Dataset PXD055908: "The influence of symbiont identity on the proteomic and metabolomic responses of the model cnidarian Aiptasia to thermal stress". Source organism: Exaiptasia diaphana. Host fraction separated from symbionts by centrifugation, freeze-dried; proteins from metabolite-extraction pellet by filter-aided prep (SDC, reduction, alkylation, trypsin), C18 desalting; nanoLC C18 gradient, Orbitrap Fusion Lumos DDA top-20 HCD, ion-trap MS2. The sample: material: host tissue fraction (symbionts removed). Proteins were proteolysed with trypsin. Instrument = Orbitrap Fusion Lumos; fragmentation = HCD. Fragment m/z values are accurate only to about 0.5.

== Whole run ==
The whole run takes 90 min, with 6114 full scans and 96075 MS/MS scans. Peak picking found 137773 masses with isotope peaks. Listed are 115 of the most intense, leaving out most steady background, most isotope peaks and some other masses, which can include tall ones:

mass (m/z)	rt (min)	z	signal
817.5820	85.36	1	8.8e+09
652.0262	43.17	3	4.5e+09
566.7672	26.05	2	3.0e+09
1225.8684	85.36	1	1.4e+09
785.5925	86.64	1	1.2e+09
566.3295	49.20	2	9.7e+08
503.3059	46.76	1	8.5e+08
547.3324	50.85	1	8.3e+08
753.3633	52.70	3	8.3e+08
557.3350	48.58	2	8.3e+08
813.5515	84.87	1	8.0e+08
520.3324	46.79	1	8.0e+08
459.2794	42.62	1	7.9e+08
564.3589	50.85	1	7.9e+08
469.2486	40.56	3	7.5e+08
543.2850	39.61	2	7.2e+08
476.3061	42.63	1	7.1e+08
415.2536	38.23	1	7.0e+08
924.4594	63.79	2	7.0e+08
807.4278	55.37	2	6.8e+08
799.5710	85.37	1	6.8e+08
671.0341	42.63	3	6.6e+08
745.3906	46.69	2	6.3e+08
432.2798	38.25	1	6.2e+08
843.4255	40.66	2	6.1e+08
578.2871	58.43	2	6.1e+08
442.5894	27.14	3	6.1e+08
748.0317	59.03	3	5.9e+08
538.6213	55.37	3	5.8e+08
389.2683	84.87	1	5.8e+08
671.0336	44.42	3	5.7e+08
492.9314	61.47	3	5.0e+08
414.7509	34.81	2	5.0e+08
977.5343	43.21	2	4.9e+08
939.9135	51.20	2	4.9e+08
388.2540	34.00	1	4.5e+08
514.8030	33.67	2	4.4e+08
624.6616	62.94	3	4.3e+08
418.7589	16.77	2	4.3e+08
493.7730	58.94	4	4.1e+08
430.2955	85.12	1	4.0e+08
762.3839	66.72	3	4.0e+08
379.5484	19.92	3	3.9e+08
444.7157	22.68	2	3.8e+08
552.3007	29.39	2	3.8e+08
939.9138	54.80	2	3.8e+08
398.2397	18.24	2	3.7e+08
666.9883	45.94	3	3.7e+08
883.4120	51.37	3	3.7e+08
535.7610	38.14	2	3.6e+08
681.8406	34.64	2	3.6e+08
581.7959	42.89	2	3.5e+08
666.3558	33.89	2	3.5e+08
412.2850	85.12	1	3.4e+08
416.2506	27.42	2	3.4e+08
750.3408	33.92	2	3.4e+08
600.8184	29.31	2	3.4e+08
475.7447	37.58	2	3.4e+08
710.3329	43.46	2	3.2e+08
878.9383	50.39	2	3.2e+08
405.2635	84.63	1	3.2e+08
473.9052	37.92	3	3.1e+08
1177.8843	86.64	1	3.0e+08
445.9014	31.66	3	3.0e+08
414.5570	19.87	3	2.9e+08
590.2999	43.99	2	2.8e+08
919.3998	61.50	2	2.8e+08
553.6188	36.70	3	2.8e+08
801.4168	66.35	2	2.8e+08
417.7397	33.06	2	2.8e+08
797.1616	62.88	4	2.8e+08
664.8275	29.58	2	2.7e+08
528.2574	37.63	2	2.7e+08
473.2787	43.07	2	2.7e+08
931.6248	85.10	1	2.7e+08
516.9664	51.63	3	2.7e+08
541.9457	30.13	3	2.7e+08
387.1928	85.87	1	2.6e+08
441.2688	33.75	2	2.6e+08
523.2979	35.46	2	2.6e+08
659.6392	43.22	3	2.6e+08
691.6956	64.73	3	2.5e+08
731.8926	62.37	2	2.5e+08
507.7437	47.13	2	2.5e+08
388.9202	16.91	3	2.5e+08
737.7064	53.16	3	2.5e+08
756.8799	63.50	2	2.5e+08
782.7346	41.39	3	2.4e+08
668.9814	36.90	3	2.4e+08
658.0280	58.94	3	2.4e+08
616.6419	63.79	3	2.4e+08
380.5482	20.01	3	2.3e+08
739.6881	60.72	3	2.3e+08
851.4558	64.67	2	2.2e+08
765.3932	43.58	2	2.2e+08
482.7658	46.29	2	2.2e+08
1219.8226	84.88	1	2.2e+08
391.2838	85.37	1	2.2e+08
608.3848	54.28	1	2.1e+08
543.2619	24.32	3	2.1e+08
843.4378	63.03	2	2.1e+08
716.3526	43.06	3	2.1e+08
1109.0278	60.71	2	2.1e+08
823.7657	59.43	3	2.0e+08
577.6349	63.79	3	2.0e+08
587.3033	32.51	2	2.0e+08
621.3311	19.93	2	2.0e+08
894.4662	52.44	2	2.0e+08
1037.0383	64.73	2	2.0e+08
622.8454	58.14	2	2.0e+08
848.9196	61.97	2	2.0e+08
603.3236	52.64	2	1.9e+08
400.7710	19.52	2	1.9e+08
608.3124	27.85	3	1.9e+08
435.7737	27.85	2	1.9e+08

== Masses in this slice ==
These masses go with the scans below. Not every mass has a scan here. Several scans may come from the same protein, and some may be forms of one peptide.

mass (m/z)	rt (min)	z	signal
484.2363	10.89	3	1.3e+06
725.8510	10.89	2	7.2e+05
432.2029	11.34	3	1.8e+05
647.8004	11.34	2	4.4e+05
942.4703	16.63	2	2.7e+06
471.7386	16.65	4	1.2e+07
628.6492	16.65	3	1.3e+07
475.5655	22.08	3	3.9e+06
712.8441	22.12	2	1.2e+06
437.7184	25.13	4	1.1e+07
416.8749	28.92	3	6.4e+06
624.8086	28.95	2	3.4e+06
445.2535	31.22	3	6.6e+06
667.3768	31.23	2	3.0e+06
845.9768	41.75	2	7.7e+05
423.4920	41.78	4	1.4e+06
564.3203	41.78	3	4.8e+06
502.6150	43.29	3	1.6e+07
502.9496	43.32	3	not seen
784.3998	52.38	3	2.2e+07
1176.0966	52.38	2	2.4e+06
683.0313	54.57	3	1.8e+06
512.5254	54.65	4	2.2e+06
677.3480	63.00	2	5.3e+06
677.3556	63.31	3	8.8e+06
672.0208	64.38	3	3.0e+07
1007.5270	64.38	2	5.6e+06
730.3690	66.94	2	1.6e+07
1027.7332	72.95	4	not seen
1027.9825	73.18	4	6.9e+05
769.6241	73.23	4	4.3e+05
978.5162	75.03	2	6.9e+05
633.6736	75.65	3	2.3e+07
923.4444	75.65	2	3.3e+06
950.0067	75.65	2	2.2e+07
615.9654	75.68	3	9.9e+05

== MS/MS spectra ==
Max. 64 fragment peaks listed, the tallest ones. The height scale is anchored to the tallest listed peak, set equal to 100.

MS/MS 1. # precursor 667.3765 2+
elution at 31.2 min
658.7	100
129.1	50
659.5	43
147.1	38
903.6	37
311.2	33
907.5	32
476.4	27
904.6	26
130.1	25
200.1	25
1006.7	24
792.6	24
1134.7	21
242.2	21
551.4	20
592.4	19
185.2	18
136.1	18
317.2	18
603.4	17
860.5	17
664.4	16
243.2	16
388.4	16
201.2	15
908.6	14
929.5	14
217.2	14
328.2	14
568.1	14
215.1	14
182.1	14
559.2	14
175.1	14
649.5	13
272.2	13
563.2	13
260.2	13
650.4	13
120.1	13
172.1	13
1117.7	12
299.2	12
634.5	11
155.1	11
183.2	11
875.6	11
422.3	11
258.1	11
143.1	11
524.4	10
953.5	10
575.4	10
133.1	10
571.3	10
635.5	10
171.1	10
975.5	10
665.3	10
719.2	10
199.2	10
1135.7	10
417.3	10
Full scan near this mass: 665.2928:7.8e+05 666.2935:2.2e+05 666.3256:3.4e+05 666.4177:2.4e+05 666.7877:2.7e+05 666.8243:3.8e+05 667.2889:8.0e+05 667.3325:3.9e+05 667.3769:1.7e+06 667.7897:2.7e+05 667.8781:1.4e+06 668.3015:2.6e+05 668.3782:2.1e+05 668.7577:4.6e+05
Peak identities: 129.1 is y1-H2O, 136.1 is Y immonium, 147.1 is y1, 172.1 is a2, 182.1 is b2-H2O, 200.1 is b2, 242.2 is y2-H2O, 260.2 is y2, 299.2 is y3-H2O, 311.2 is b3-NH3, 317.2 is y3, 328.2 is b3, 388.4 is y4, 551.4 is y5, 603.4 is y11 2+, 658.7 is parent-H2O 2+, 664.4 is y6, 792.6 is y7, 907.5 is y8, 908.6 is y8 isotope, 929.5 is b8-NH3, 1006.7 is y9, 1117.7 is y10-NH3, 1134.7 is y10, 1135.7 is y10 isotope
Proposed sequence: QAQVDKLYAGLK [0.99]

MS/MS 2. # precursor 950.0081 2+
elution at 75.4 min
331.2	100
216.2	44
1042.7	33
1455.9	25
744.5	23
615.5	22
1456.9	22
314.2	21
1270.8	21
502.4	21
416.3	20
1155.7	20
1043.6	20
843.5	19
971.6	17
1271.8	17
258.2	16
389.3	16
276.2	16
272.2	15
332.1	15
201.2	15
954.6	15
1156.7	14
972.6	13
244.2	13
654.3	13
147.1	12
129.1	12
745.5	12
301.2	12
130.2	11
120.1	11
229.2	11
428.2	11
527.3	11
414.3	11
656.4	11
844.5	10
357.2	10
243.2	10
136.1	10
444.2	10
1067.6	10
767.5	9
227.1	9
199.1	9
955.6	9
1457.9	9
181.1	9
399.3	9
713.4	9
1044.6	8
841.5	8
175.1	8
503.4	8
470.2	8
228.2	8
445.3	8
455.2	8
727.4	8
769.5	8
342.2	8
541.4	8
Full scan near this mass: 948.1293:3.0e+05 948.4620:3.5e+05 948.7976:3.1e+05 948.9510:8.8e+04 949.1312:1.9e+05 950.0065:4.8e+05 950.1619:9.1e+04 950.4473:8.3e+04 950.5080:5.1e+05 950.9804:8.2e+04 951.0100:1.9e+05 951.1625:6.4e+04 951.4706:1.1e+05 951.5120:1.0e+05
Peak identities: 129.1 is y1-H2O, 147.1 is y1, 199.1 is b2-NH3, 216.2 is b2, 258.2 is y2-H2O, 276.2 is y2, 314.2 is b3-NH3, 331.2 is b3, 389.3 is y3, 416.3 is a4, 444.2 is b4, 502.4 is y4, 503.4 is y4 isotope, 615.5 is y5, 727.4 is b7-NH3, 744.5 is y6, 745.5 is y6 isotope, 843.5 is y7, 844.5 is y7 isotope, 971.6 is y8, 972.6 is y8 isotope, 1042.7 is y9, 1043.6 is y9 isotope, 1155.7 is y10, 1156.7 is y10 isotope, 1270.8 is y11, 1271.8 is y11 isotope, 1455.9 is y13, 1456.9 is y13 isotope
Proposed sequence: SQDIGQDLAQVELLIEK [0.99]

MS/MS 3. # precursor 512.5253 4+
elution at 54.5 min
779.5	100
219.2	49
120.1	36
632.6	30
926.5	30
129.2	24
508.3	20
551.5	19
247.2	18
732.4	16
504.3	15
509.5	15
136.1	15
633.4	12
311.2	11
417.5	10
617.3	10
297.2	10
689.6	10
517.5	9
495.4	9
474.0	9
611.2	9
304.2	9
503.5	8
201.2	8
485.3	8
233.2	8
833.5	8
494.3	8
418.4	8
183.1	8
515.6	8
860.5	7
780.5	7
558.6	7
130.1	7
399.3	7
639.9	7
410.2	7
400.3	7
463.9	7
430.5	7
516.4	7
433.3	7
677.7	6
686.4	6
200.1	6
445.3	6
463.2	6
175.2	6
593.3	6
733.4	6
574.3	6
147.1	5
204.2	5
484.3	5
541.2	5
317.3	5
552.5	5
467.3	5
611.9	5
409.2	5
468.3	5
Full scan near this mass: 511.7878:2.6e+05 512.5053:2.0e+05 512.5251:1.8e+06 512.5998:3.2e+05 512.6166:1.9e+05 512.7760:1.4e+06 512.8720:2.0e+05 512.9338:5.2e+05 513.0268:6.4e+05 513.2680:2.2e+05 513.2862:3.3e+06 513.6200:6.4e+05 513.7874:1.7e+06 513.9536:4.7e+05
Peak identities: 136.1 is Y immonium, 175.2 is y1, 183.1 is b2-NH3, 200.1 is b2, 304.2 is y2, 311.2 is b3-NH3, 409.2 is b4-H2O, 410.2 is b4-NH3, 433.3 is y3, 474.0 is b8 2+, 504.3 is y4, 508.3 is parent-H2O 4+, 551.5 is y10 2+, 617.3 is y5, 632.6 is y11 2+, 689.6 is y12 2+, 732.4 is y6, 733.4 is y6 isotope
Proposed sequence: QAQVDKLYAGLKDLAEER [0.99]

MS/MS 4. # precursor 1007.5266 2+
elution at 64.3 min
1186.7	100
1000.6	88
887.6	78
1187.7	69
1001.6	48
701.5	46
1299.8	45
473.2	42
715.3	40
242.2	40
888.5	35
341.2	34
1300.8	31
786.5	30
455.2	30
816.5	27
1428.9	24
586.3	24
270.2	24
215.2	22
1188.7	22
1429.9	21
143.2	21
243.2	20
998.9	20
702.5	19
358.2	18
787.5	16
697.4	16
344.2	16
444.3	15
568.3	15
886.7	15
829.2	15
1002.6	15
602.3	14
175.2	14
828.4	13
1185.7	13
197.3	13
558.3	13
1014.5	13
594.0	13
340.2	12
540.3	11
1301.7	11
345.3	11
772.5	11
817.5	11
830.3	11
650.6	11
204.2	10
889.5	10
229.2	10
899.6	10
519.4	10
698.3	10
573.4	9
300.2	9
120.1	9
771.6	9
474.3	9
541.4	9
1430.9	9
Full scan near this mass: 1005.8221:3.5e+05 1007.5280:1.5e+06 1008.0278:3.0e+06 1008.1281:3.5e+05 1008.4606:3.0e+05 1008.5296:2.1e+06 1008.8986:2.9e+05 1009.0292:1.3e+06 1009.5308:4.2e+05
Peak identities: 175.2 is y1, 215.2 is a2, 229.2 is y2-NH3, 340.2 is b3-H2O, 345.3 is y3, 358.2 is b3, 444.3 is y4, 455.2 is b4-H2O, 473.2 is b4, 474.3 is b4 isotope, 558.3 is a5, 568.3 is b5-H2O, 573.4 is y5, 586.3 is b5, 594.0 is y10 2+, 650.6 is y11 2+, 697.4 is b6-H2O, 698.3 is b6-H2O isotope, 701.5 is y6, 702.5 is y6 isotope, 715.3 is b6, 771.6 is y13 2+, 816.5 is y7, 817.5 is y7 isotope, 828.4 is b7, 829.2 is y14 2+, 886.7 is y15 2+, 887.6 is y8, 888.5 is y8 isotope, 998.9 is parent-H2O 2+, 1000.6 is y9, 1001.6 is y9 isotope, 1014.5 is b8, 1186.7 is y10, 1187.7 is y10 isotope, 1299.8 is y11, 1300.8 is y11 isotope, 1428.9 is y12, 1429.9 is y12 isotope
Proposed sequence: EIDDLELWIADKEVVAR [0.99]

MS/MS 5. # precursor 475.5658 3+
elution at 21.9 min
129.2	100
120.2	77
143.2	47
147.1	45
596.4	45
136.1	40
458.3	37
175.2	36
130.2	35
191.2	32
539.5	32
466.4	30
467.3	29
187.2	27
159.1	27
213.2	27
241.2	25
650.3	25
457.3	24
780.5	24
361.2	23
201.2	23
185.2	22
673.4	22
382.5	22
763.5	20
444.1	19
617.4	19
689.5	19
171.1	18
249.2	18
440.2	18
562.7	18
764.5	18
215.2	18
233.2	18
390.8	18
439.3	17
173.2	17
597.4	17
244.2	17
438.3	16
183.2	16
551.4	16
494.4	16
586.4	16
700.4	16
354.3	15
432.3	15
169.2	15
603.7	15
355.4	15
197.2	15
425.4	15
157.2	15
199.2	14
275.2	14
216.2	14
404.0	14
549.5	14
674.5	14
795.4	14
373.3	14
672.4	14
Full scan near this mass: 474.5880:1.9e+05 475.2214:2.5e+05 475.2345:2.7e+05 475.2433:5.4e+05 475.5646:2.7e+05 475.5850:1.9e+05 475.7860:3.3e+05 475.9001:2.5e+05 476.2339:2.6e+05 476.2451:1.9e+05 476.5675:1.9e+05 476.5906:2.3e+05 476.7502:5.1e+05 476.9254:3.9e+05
Peak identities: 120.2 is F immonium, 175.2 is y1, 191.2 is a2, 432.3 is y3, 439.3 is y7 2+, 440.2 is b8 2+, 539.5 is y9 2+, 617.4 is y5
Proposed sequence: AFEAELM(ox)ANKER [0.98]

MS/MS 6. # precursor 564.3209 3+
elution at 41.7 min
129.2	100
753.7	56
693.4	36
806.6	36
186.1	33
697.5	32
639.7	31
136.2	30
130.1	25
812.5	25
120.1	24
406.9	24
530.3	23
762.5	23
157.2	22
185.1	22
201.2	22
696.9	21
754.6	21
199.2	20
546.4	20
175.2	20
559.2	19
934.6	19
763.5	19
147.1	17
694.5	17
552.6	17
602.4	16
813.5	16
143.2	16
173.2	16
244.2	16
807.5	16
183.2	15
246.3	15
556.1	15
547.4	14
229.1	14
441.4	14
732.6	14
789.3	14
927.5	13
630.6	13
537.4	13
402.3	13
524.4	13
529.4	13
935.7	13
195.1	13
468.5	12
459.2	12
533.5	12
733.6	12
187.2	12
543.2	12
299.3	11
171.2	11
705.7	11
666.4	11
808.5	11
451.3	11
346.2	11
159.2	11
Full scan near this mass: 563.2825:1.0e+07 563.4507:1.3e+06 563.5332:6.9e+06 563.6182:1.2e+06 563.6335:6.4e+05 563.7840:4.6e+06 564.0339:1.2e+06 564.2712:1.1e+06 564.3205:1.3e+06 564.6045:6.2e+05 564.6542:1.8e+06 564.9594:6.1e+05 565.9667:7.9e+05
Peak identities: 136.2 is Y immonium, 157.2 is y1-H2O, 175.2 is y1, 186.1 is b2, 299.3 is b3, 402.3 is y3, 524.4 is y8 2+, 530.3 is y4, 639.7 is y10 2+, 693.4 is y5, 694.5 is y5 isotope, 696.9 is y11 2+, 753.7 is y12 2+, 806.6 is y6, 807.5 is y6 isotope, 934.6 is y7, 935.7 is y7 isotope
Proposed sequence: GKLDETLKLYQLNR [0.99]

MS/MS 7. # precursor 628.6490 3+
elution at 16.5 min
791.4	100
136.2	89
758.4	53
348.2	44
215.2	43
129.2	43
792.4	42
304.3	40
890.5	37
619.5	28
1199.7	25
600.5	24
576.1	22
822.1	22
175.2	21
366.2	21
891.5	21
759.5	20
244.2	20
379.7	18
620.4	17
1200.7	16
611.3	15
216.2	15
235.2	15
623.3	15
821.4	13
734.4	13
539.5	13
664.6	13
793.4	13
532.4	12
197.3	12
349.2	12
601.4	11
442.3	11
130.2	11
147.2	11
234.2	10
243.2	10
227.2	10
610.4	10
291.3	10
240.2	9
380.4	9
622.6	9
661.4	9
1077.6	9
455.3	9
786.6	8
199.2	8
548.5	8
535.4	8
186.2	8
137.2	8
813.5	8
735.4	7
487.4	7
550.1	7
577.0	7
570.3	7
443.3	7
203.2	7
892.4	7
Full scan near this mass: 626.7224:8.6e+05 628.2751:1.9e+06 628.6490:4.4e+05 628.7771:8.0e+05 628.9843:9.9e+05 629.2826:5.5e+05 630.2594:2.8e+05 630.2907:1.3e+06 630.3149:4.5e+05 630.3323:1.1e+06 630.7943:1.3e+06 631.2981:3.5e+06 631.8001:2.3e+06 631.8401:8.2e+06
Peak identities: 175.2 is y1, 215.2 is a2, 243.2 is b2, 304.3 is y2, 379.7 is y6 2+, 487.4 is y8 2+, 532.4 is y4, 600.5 is y10 2+, 661.4 is y5, 664.6 is y11 2+, 758.4 is y6, 759.5 is y6 isotope, 821.4 is y14 2+, 1199.7 is y10, 1200.7 is y10 isotope
Proposed sequence: EIANEKPESKPEIDER [0.99]

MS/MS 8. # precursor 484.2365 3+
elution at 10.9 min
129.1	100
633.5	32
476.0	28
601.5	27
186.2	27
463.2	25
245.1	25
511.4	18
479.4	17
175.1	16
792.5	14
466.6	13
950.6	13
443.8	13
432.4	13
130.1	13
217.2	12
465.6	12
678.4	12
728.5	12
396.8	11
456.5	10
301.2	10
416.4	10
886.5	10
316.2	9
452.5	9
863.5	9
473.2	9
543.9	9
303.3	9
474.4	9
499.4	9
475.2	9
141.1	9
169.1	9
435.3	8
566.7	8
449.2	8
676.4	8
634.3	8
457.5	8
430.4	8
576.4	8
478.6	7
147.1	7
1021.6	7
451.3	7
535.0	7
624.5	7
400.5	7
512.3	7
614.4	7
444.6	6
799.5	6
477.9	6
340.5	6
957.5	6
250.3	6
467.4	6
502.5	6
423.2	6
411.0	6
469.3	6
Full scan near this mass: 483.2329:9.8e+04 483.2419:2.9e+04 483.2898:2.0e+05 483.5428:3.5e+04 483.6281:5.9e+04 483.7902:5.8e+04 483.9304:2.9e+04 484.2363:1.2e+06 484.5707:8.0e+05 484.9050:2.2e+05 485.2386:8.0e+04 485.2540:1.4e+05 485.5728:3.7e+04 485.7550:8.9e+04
Peak identities: 175.1 is y1, 186.2 is b2, 301.2 is b3, 303.3 is y2, 396.8 is y6 2+, 416.4 is y3, 432.4 is y7 2+, 465.6 is y12 3+, 476.0 is y8 2+, 502.5 is y9-H2O 2+, 511.4 is y9 2+, 624.5 is y11-H2O 2+, 633.5 is y11 2+, 678.4 is y5, 792.5 is y6, 863.5 is y7, 950.6 is y8, 1021.6 is y9
Proposed sequence: GKDEASANDM(ox)LKR [0.99]

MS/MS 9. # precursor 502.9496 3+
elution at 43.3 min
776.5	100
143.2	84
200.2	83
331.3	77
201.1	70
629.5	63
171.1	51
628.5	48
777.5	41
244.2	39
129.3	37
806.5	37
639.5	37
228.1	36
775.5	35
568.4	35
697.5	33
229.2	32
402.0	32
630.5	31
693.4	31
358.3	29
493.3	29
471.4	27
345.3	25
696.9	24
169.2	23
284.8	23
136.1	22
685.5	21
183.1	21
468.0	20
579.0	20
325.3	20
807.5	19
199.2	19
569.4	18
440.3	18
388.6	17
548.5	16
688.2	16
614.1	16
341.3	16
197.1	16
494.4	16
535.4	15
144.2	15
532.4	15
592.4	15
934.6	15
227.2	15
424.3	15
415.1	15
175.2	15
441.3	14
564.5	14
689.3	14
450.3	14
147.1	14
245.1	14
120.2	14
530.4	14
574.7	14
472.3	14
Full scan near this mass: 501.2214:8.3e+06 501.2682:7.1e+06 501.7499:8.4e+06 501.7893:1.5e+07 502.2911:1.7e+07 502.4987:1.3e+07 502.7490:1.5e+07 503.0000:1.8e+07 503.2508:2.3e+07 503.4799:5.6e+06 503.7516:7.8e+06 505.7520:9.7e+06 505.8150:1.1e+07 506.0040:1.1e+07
Peak identities: 136.1 is Y immonium, 175.2 is y1, 358.3 is b3, 468.0 is y7 2+, 530.4 is y4, 639.5 is y10 2+, 693.4 is y5, 696.9 is y11 2+, 806.5 is y6, 807.5 is y6 isotope, 934.6 is y7
Proposed sequence: LDETLKLYQLNR isolated at M+1 [0.99]

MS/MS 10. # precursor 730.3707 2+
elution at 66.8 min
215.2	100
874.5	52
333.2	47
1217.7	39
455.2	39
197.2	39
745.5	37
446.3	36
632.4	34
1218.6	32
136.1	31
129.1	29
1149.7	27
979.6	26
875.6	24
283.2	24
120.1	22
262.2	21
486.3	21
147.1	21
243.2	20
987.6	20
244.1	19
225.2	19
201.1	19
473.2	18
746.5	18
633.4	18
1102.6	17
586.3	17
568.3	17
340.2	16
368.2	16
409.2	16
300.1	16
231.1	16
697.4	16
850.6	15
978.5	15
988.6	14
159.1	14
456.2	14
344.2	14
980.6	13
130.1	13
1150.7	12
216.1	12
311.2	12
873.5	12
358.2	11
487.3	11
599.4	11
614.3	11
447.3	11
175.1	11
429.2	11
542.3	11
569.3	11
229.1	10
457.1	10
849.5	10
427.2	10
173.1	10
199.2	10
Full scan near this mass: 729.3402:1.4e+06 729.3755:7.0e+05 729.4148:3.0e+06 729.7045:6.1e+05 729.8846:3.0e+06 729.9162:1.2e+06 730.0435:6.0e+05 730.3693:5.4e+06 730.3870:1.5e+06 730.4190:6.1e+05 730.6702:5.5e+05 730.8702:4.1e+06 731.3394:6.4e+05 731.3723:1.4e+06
Relative to scan 4, this peptide measures about 554.31 Da lighter. Recurring here: scan 4's b3, b4 and b5. Moved by the same mass: that scan's y6 to 147.1 (y1 here), y7 to 262.2 (y2 here), y8 to 333.2 (y3 here), y9 to 446.3 (y4 here), y10 to 632.4 (y5 here).
Peak identities: 129.1 is y1-H2O, 147.1 is y1, 159.1 is W immonium, 215.2 is a2, 225.2 is b2-H2O, 243.2 is b2, 262.2 is y2, 333.2 is y3, 340.2 is b3-H2O, 358.2 is b3, 429.2 is y4-NH3, 446.3 is y4, 447.3 is y4 isotope, 455.2 is b4-H2O, 456.2 is b4-H2O isotope, 473.2 is b4, 568.3 is b5-H2O, 586.3 is b5, 632.4 is y5, 633.4 is y5 isotope, 697.4 is b6-H2O, 745.5 is y6, 746.5 is y6 isotope, 874.5 is y7, 875.6 is y7 isotope, 987.6 is y8, 988.6 is y8 isotope, 1102.6 is y9, 1217.7 is y10, 1218.6 is y10 isotope
Proposed sequence: EIDDLELWIADK [0.99]

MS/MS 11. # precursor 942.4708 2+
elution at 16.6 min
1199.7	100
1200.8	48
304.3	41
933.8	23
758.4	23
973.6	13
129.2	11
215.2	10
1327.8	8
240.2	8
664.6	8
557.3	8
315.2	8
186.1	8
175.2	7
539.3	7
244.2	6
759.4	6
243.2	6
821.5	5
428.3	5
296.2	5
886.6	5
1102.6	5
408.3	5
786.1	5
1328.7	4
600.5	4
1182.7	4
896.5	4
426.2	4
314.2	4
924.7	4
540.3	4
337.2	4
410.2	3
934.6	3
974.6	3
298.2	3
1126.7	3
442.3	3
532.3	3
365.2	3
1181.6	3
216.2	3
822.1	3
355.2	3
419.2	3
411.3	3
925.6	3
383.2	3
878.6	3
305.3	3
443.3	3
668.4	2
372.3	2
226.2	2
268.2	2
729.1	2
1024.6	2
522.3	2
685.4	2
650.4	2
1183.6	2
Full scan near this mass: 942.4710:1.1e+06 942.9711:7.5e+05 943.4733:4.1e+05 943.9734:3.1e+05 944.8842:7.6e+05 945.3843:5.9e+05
The same neutral mass as scan 7, at another charge and at about the same time. Shared peaks include scan 7's y1, y2, y4, y6, y10, y10 2+, y11 2+ and y14 2+.
Peak identities: 175.2 is y1, 215.2 is a2, 243.2 is b2, 296.2 is b3-H2O, 304.3 is y2, 314.2 is b3, 410.2 is b4-H2O, 419.2 is y3, 428.3 is b4, 532.3 is y4, 539.3 is b5-H2O, 557.3 is b5, 600.5 is y10 2+, 664.6 is y11 2+, 668.4 is b6-NH3, 685.4 is b6, 729.1 is y12 2+, 758.4 is y6, 759.4 is y6 isotope, 786.1 is y13 2+, 821.5 is y14 2+, 886.6 is y7, 933.8 is parent-H2O 2+, 973.6 is y8, 974.6 is y8 isotope, 1102.6 is y9, 1126.7 is b10, 1181.6 is y10-H2O, 1182.7 is y10-NH3, 1183.6 is y10-NH3 isotope, 1199.7 is y10, 1200.8 is y10 isotope, 1327.8 is y11, 1328.7 is y11 isotope
Proposed sequence: EIANEKPESKPEIDER [0.99]

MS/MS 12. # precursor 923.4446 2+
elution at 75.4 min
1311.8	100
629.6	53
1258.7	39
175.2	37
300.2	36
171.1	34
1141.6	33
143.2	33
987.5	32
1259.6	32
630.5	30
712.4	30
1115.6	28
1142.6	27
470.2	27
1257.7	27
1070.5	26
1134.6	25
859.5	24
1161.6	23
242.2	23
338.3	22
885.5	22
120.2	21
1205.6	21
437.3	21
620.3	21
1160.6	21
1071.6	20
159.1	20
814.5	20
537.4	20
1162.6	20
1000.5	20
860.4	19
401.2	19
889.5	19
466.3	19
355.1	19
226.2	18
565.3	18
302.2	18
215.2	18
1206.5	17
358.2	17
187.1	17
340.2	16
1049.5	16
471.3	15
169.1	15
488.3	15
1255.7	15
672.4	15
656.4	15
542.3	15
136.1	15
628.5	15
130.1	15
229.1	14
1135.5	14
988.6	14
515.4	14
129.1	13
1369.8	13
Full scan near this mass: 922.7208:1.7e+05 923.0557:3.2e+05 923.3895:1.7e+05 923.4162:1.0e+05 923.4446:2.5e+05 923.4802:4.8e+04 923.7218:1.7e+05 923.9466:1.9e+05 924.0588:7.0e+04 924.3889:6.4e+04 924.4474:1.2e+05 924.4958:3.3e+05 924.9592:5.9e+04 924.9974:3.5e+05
Peak identities: 120.2 is F immonium, 143.2 is a2, 171.1 is b2, 175.2 is y1, 300.2 is b3, 437.3 is y3, 565.3 is y4, 712.4 is y5 or b7, 859.5 is y6 or b8, 987.5 is y7, 988.6 is y7 isotope, 1134.6 is b10 or y8, 1205.6 is y9, 1206.5 is y9 isotope
Proposed sequence: AVELDLAM(ox)QFFQFDR [0.99]

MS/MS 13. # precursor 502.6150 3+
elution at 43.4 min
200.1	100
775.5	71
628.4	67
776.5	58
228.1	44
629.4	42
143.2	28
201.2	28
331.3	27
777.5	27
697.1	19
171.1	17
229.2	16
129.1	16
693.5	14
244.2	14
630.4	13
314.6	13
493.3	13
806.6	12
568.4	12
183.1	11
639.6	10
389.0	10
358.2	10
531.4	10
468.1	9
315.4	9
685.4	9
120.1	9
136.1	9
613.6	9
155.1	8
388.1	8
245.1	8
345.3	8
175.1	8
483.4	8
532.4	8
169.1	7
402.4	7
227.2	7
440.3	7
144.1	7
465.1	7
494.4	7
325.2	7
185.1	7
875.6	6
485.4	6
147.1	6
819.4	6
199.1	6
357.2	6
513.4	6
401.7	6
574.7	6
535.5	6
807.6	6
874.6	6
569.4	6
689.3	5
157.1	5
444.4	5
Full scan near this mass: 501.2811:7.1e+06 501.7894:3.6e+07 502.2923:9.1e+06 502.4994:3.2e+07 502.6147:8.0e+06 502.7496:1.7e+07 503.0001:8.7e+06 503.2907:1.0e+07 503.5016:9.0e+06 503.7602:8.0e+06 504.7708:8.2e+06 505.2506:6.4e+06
Relative to scan 6, this peptide measures about 185.12 Da lighter. Recurring here: scan 6's y1, y3, y5, y6, y10 2+ and y11 2+.
Peak identities: 136.1 is Y immonium, 157.1 is y1-H2O, 175.1 is y1, 358.2 is b3, 402.4 is y3, 468.1 is y7 2+, 513.4 is y4-NH3, 639.6 is y10 2+, 693.5 is y5, 697.1 is y11 2+, 806.6 is y6, 807.6 is y6 isotope
Proposed sequence: LDETLKLYQLNR [0.90]

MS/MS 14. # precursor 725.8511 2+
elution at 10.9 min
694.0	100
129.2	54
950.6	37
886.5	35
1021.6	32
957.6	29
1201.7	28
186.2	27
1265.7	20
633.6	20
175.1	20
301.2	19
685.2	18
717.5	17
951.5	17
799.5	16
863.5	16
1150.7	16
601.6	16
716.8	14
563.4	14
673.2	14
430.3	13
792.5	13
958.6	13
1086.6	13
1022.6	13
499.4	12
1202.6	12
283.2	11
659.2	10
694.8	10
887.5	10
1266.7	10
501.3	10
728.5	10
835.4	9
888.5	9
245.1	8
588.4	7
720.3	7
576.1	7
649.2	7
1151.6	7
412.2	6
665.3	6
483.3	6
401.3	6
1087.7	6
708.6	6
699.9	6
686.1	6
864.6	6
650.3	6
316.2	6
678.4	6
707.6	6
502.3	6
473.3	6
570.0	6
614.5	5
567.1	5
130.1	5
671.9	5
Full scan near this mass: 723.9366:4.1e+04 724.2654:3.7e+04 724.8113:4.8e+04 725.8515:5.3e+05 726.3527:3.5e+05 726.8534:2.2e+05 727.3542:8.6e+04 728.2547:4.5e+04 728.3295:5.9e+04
Same neutral mass as scan 8, at another charge and at about the same time. Recurring here: that scan's b3, y1, y5, y6, y7, y8, y9 and y11 2+.
Peak identities: 175.1 is y1, 186.2 is b2, 283.2 is b3-H2O, 301.2 is b3, 412.2 is b4-H2O, 430.3 is b4, 473.3 is a5, 483.3 is b5-H2O, 501.3 is b5, 563.4 is y4, 576.1 is y10 2+, 588.4 is b6, 633.6 is y11 2+, 659.2 is b7, 678.4 is y5, 716.8 is parent-H2O 2+, 792.5 is y6, 863.5 is y7, 864.6 is y7 isotope, 888.5 is b9, 950.6 is y8, 951.5 is y8 isotope, 1021.6 is y9, 1022.6 is y9 isotope, 1150.7 is y10, 1151.6 is y10 isotope, 1265.7 is y11, 1266.7 is y11 isotope
Proposed sequence: GKDEASANDM(ox)LKR [0.99]

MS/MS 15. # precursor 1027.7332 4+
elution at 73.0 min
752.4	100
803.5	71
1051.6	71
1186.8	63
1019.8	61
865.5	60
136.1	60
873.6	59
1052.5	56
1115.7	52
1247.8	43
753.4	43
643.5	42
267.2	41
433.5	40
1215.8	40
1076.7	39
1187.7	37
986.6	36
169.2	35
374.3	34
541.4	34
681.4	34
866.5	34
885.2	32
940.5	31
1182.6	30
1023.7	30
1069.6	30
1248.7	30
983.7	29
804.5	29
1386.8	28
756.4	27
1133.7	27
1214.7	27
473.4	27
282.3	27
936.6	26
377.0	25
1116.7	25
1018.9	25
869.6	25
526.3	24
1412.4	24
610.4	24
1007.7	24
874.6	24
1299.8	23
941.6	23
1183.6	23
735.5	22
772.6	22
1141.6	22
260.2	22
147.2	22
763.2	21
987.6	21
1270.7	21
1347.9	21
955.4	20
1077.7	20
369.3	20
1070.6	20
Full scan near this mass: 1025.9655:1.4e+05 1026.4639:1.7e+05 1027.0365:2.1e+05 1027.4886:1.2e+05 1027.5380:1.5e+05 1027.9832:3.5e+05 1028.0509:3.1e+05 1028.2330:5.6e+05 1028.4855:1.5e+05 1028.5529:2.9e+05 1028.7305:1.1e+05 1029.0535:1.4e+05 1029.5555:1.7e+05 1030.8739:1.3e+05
Peak identities: 136.1 is Y immonium, 147.2 is y1, 260.2 is y2, 267.2 is b2, 377.0 is b7 2+, 433.5 is b8 2+, 473.4 is y4-NH3, 526.3 is b10 2+, 610.4 is b5, 643.5 is b12 2+, 681.4 is b6, 752.4 is b7, 753.4 is b7 isotope, 803.5 is y7, 804.5 is y7 isotope, 865.5 is b8, 866.5 is b8 isotope, 936.6 is b9, 940.5 is y8, 941.6 is y8 isotope, 983.7 is y17 2+, 1007.7 is b19 2+, 1018.9 is b28 3+, 1051.6 is b10, 1052.5 is b10 isotope, 1076.7 is y19 2+, 1141.6 is y10, 1214.7 is b11, 1247.8 is y22 2+, 1270.7 is y11, 1347.9 is y24 2+, 1412.4 is y25 2+
Proposed sequence: HETLEAAIADYAETVNDLGEHANM(ox)LIESNHPESETIK [0.99]

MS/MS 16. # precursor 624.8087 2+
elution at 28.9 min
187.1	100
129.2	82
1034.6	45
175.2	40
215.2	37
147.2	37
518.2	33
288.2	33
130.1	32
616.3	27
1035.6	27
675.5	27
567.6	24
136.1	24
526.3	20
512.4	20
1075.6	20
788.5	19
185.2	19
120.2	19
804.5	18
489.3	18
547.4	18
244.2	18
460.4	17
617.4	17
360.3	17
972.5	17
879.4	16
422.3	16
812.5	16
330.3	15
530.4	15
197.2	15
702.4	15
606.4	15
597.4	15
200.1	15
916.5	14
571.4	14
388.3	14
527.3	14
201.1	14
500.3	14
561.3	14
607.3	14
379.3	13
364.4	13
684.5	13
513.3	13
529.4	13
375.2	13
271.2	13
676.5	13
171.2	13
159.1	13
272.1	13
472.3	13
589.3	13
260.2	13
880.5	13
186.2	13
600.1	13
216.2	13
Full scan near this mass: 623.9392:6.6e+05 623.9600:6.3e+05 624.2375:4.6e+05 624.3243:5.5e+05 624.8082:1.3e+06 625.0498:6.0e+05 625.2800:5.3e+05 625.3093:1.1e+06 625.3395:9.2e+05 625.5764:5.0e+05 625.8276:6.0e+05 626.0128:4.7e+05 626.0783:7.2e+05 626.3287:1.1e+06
Peak identities: 129.2 is y1-H2O, 147.2 is y1, 159.1 is W immonium, 187.1 is a2, 197.2 is b2-H2O, 215.2 is b2, 260.2 is y2, 330.3 is b3, 460.4 is y7 2+, 518.2 is y8 2+, 529.4 is y4-H2O, 530.4 is y4-NH3, 547.4 is y4, 567.6 is y9 2+, 675.5 is y5, 676.5 is y5 isotope, 702.4 is b6, 804.5 is y6, 1034.6 is y8, 1035.6 is y8 isotope
Proposed sequence: DVDDEKTWIK [0.99]

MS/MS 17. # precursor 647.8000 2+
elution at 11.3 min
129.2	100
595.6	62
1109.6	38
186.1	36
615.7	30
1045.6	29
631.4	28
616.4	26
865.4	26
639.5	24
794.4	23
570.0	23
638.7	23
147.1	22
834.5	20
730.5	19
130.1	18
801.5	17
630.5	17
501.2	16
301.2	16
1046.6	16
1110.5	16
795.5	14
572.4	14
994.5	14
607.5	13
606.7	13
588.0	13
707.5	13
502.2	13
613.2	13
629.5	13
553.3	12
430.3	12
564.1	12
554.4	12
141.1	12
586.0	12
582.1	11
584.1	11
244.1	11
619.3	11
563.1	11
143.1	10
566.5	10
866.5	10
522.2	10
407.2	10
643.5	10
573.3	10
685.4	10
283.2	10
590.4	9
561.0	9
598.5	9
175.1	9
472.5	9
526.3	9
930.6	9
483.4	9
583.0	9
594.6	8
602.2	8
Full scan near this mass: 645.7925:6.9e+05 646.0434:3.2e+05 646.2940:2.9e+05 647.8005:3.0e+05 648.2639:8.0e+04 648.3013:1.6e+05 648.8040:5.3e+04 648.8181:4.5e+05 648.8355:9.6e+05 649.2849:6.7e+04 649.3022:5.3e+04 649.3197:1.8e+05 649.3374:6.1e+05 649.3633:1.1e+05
Against scan 14, this peptide measures about 156.10 Da lighter. Recurring here: scan 14's b2, b3, b4 and b5. Moved by the same mass: that scan's y4 to 407.2 (y3 here), y5 to 522.2 (y4 here), y7 to 707.5 (y6 here), y8 to 794.4 (y7 here), y9 to 865.4 (y8 here).
Peak identities: 129.2 is y1-H2O, 147.1 is y1, 186.1 is b2, 283.2 is b3-H2O, 301.2 is b3, 407.2 is y3, 430.3 is b4, 501.2 is b5, 522.2 is y4, 619.3 is y5-NH3 or y11 2+, 638.7 is parent-H2O 2+, 707.5 is y6, 794.4 is y7, 795.5 is y7 isotope, 865.4 is y8, 866.5 is y8 isotope, 994.5 is y9, 1109.6 is y10, 1110.5 is y10 isotope
Proposed sequence: GKDEASANDM(ox)LK [0.99]

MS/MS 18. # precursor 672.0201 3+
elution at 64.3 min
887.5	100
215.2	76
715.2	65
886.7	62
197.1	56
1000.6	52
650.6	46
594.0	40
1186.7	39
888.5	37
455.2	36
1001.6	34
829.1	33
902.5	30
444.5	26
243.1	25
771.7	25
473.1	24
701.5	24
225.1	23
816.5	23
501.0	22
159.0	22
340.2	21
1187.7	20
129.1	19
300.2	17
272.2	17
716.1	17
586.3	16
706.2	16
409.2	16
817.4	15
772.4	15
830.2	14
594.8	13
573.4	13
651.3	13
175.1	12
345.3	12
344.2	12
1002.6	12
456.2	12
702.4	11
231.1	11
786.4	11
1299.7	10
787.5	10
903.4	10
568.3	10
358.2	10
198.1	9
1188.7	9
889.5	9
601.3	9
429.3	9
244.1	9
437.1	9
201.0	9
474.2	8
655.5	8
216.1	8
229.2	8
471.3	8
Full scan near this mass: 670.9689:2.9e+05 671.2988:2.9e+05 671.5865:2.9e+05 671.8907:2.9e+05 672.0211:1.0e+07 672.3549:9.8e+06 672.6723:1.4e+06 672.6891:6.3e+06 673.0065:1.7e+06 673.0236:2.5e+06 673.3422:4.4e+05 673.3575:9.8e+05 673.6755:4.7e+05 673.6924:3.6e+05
The same neutral mass as scan 4, at another charge and at about the same time. Shared peaks include that scan's y9, y10, y10 2+, y11, y11 2+, y13 2+, y14 2+ and y15 2+.
Peak identities: 159.0 is W immonium, 175.1 is y1, 215.2 is a2, 225.1 is b2-H2O, 229.2 is y2-NH3, 243.1 is b2, 340.2 is b3-H2O, 345.3 is y3, 358.2 is b3, 444.5 is y4 or y8 2+, 455.2 is b4-H2O, 456.2 is b4-H2O isotope, 473.1 is b4, 474.2 is b4 isotope, 501.0 is y9 2+, 568.3 is b5-H2O, 573.4 is y5, 586.3 is b5, 594.0 is y10 2+, 650.6 is y11 2+, 701.5 is y6, 702.4 is y6 isotope, 706.2 is y12-H2O 2+, 715.2 is y12 2+, 771.7 is y13 2+, 816.5 is y7, 817.4 is y7 isotope, 829.1 is y14 2+, 886.7 is y15 2+, 887.5 is y8, 888.5 is y8 isotope, 1000.6 is y9, 1001.6 is y9 isotope, 1186.7 is y10, 1187.7 is y10 isotope, 1299.7 is y11
Proposed sequence: EIDDLELWIADKEVVAR [0.99]

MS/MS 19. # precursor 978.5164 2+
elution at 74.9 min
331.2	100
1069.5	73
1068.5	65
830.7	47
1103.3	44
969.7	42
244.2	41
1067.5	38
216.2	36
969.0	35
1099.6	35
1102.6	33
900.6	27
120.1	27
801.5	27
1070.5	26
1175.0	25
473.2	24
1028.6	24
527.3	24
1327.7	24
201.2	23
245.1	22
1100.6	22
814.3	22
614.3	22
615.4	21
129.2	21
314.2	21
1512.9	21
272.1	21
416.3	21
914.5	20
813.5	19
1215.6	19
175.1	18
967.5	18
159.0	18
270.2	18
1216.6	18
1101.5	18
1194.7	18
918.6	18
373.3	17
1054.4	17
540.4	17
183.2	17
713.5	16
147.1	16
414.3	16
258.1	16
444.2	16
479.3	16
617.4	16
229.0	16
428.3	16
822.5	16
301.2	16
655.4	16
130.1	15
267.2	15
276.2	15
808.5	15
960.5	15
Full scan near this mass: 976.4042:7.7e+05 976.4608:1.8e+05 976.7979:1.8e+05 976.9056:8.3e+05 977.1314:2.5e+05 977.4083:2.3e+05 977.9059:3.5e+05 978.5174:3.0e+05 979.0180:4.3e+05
Against scan 2, this peptide measures about 57.02 Da heavier. Shared peaks include that scan's b2, b3, b4, y1, y2 and y5. Moved by the same mass: scan 2's y6 to 801.5, y7 to 900.6, y8 to 1028.6, y9 to 1099.6, y11 to 1327.7.
Peak identities: 129.2 is y1-H2O, 147.1 is y1, 216.2 is b2, 258.1 is y2-H2O, 276.2 is y2, 314.2 is b3-NH3, 331.2 is b3, 416.3 is a4, 444.2 is b4, 473.2 is a5, 615.4 is y5, 801.5 is y6, 813.5 is y14 2+, 900.6 is y7, 969.7 is parent-H2O 2+, 1028.6 is y8, 1099.6 is y9, 1100.6 is y9 isotope, 1194.7 is y10-H2O, 1327.7 is y11, 1512.9 is y13
Proposed sequence: SQDIGQDLAQVE(cam)LLIEK [0.75]

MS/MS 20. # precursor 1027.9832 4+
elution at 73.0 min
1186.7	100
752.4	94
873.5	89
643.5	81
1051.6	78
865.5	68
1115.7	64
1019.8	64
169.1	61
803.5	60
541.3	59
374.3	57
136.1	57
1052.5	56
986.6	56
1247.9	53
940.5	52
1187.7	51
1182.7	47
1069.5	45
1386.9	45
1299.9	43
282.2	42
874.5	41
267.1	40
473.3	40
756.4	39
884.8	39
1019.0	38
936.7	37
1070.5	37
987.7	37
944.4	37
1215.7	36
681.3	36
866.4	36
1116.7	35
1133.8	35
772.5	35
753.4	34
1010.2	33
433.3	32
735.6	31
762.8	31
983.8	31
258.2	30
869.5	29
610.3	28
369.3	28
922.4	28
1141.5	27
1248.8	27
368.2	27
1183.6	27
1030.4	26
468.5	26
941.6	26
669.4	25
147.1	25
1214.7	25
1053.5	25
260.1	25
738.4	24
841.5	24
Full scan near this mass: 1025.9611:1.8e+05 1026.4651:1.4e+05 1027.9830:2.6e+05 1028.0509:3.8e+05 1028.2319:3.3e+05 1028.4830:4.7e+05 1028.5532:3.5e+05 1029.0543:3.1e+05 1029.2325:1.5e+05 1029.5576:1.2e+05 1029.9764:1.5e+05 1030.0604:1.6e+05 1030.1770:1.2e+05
Peak identities: 136.1 is Y immonium, 147.1 is y1, 260.1 is y2, 267.1 is b2, 368.2 is b3, 433.3 is b8 2+, 610.3 is b5, 643.5 is b12 2+, 681.3 is b6, 752.4 is b7, 753.4 is b7 isotope, 803.5 is y7, 865.5 is b8, 866.4 is b8 isotope, 922.4 is b17 2+ or y8-H2O, 936.7 is b9, 940.5 is y8, 941.6 is y8 isotope, 1019.0 is b28 3+, 1051.6 is b10, 1052.5 is b10 isotope, 1141.5 is y10, 1214.7 is b11, 1247.9 is y22 2+ or y34 3+
Proposed sequence: HETLEAAIADYAETVNDLGEHANM(ox)LIESNHPESETIK isolated at M+1 [0.95]

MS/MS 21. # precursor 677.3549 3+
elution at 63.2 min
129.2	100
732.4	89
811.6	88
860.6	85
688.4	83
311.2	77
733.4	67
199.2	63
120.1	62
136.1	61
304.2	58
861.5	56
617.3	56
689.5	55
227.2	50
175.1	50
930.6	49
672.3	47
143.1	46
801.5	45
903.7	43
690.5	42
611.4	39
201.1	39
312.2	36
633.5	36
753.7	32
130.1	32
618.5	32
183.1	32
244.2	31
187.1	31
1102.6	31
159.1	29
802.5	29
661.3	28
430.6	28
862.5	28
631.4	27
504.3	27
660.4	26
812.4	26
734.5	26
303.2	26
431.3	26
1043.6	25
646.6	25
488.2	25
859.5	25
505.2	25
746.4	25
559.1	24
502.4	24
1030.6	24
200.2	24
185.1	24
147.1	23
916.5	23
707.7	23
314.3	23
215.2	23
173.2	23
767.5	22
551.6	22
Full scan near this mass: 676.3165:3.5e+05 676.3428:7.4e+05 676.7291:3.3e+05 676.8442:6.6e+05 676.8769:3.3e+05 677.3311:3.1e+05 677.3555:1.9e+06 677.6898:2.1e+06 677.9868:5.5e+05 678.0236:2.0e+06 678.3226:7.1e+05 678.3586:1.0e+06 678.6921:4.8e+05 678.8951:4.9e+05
Against scan 3, this peptide measures about 17.03 Da lighter. Shared peaks include scan 3's y1, y2, y4, y5, y6 and y10 2+. Shifted by that mass: that scan's b2 to 183.1.
Peak identities: 136.1 is Y immonium, 175.1 is y1, 183.1 is b2, 304.2 is y2, 311.2 is b3, 504.3 is y4, 551.6 is y10 2+, 617.3 is y5, 707.7 is b13 2+, 732.4 is y6, 753.7 is y13 2+, 860.6 is y15 2+ or y7, 1030.6 is y9
Proposed sequence: (pyro)-QAQVDKLYAGLKDLAEER [0.99]

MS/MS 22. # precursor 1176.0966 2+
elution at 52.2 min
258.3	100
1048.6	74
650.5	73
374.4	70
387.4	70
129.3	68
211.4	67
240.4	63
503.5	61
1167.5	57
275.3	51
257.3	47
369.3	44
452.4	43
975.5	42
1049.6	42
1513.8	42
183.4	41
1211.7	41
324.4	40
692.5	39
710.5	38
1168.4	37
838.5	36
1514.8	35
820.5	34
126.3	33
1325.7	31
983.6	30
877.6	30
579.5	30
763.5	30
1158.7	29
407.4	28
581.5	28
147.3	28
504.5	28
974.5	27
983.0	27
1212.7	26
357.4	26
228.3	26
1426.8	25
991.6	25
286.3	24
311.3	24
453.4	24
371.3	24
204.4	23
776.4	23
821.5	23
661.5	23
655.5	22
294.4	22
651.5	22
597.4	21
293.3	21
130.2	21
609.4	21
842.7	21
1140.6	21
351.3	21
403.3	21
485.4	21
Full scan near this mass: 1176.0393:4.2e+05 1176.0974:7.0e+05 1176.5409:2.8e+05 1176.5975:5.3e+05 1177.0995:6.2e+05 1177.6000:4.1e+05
Peak identities: 129.3 is y1-H2O, 147.3 is y1, 240.4 is b2-H2O, 257.3 is y2-H2O, 258.3 is b2, 275.3 is y2, 357.4 is y3-NH3, 369.3 is b3-H2O, 374.4 is y3, 387.4 is b3, 485.4 is y4-H2O, 503.5 is y4, 579.5 is b5-H2O, 597.4 is b5, 650.5 is y5, 651.5 is y5 isotope, 692.5 is b6-H2O, 710.5 is b6, 763.5 is y6, 820.5 is b7-H2O, 838.5 is b7, 877.6 is y7, 991.6 is y8, 1048.6 is y9, 1049.6 is y9 isotope, 1140.6 is b10, 1167.5 is parent-H2O 2+, 1211.7 is y10, 1212.7 is y10 isotope, 1325.7 is y11, 1426.8 is y12, 1513.8 is y13, 1514.8 is y13 isotope
Proposed sequence: EKEPLLQSTNYGNNLFEVQK [0.99]

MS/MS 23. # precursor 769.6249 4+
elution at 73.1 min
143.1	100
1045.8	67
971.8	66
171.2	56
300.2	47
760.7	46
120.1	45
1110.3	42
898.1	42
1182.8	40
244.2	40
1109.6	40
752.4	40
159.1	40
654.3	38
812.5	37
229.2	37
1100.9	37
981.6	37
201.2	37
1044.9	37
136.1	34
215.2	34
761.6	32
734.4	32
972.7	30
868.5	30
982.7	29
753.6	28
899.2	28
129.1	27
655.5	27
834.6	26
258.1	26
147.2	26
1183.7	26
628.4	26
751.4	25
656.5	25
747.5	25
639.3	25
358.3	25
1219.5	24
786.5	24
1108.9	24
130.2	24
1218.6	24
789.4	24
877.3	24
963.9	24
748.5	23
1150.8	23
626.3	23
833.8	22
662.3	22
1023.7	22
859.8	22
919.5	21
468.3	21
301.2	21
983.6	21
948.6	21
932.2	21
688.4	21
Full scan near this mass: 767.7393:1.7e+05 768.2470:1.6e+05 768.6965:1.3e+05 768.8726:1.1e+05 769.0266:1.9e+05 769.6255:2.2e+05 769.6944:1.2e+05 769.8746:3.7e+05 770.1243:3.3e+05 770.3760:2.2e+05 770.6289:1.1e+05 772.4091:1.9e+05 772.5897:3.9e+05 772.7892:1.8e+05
Peak identities: 120.1 is F immonium, 129.1 is y1-H2O, 143.1 is a2, 147.2 is y1, 159.1 is W immonium, 171.2 is b2, 300.2 is b3, 751.4 is y12-H2O 2+, 760.7 is y12 2+, 786.5 is y6-H2O, 812.5 is y19 3+, 833.8 is y13 2+, 898.1 is y14 2+, 919.5 is y7, 971.8 is y15 2+ or b16 2+, 1044.9 is y16 2+, 1108.9 is y17 2+, 1182.8 is y18 2+, 1218.6 is y19 2+
Proposed sequence: AVELDLAM(ox)QFFQFDRDVDDEKTWIK [0.99]

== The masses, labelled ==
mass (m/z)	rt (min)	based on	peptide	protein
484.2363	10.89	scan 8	GKDEASANDM(ox)LKR	Spectrin beta chain (A0A913X4F3)
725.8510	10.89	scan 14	GKDEASANDM(ox)LKR	Spectrin beta chain (A0A913X4F3)
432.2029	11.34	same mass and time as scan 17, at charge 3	GKDEASANDM(ox)LK	Spectrin beta chain (A0A913X4F3)
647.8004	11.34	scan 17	GKDEASANDM(ox)LK	Spectrin beta chain (A0A913X4F3)
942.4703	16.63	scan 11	EIANEKPESKPEIDER	Spectrin beta chain (A0A913X4F3)
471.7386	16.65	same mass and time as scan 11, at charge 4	EIANEKPESKPEIDER	Spectrin beta chain (A0A913X4F3)
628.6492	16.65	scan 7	EIANEKPESKPEIDER	Spectrin beta chain (A0A913X4F3)
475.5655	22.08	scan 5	AFEAELM(ox)ANKER	Spectrin beta chain (A0A913X4F3)
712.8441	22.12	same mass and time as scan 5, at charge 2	AFEAELM(ox)ANKER	Spectrin beta chain (A0A913X4F3)
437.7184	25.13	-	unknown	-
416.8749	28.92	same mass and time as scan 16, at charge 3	DVDDEKTWIK	Spectrin beta chain (A0A913X4F3)
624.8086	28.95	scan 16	DVDDEKTWIK	Spectrin beta chain (A0A913X4F3)
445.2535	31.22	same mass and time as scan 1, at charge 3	QAQVDKLYAGLK	Spectrin beta chain (A0A913X4F3)
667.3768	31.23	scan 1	QAQVDKLYAGLK	Spectrin beta chain (A0A913X4F3)
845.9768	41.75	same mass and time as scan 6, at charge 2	GKLDETLKLYQLNR	Spectrin beta chain (A0A913X4F3)
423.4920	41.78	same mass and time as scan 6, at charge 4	GKLDETLKLYQLNR	Spectrin beta chain (A0A913X4F3)
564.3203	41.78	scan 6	GKLDETLKLYQLNR	Spectrin beta chain (A0A913X4F3)
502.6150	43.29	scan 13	LDETLKLYQLNR	Spectrin beta chain (A0A913X4F3)
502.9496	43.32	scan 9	LDETLKLYQLNR isolated at M+1	Spectrin beta chain (A0A913X4F3)
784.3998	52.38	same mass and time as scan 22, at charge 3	EKEPLLQSTNYGNNLFEVQK	Spectrin beta chain (A0A913X4F3)
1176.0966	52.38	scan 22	EKEPLLQSTNYGNNLFEVQK	Spectrin beta chain (A0A913X4F3)
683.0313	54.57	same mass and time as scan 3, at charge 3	QAQVDKLYAGLKDLAEER	Spectrin beta chain (A0A913X4F3)
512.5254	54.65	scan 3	QAQVDKLYAGLKDLAEER	Spectrin beta chain (A0A913X4F3)
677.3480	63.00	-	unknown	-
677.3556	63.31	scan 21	(pyro)-QAQVDKLYAGLKDLAEER	Spectrin beta chain (A0A913X4F3)
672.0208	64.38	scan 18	EIDDLELWIADKEVVAR	Spectrin beta chain (A0A913X4F3)
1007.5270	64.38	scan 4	EIDDLELWIADKEVVAR	Spectrin beta chain (A0A913X4F3)
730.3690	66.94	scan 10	EIDDLELWIADK	Spectrin beta chain (A0A913X4F3)
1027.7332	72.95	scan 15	HETLEAAIADYAETVNDLGEHANM(ox)LIESNHPESETIK	Spectrin beta chain (A0A913X4F3)
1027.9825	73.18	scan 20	HETLEAAIADYAETVNDLGEHANM(ox)LIESNHPESETIK isolated at M+1	Spectrin beta chain (A0A913X4F3)
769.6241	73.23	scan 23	AVELDLAM(ox)QFFQFDRDVDDEKTWIK	Spectrin beta chain (A0A913X4F3)
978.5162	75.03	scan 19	SQDIGQDLAQVE(cam)LLIEK (uncertain)	Spectrin beta chain (A0A913X4F3), if the peptide is right
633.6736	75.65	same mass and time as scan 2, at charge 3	SQDIGQDLAQVELLIEK	Spectrin beta chain (A0A913X4F3)
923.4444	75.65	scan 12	AVELDLAM(ox)QFFQFDR	Spectrin beta chain (A0A913X4F3)
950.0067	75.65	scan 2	SQDIGQDLAQVELLIEK	Spectrin beta chain (A0A913X4F3)
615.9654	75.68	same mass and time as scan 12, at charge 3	AVELDLAM(ox)QFFQFDR	Spectrin beta chain (A0A913X4F3)

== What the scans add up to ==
- Scans 1, 2, 3, 4, 5, 6, 7, 8, 9, 10, 11, 12, 13, 14, 15, 16, 17, 18, 20, 21, 22 and 23: 16 peptides of Spectrin beta chain (A0A913X4F3). These scans cover residues 1363-1374, 1384-1399, 1524-1568, 1666-1715, 1718-1735 and 1737-1784 of its 2353 residues. Scan 19 may belong here too.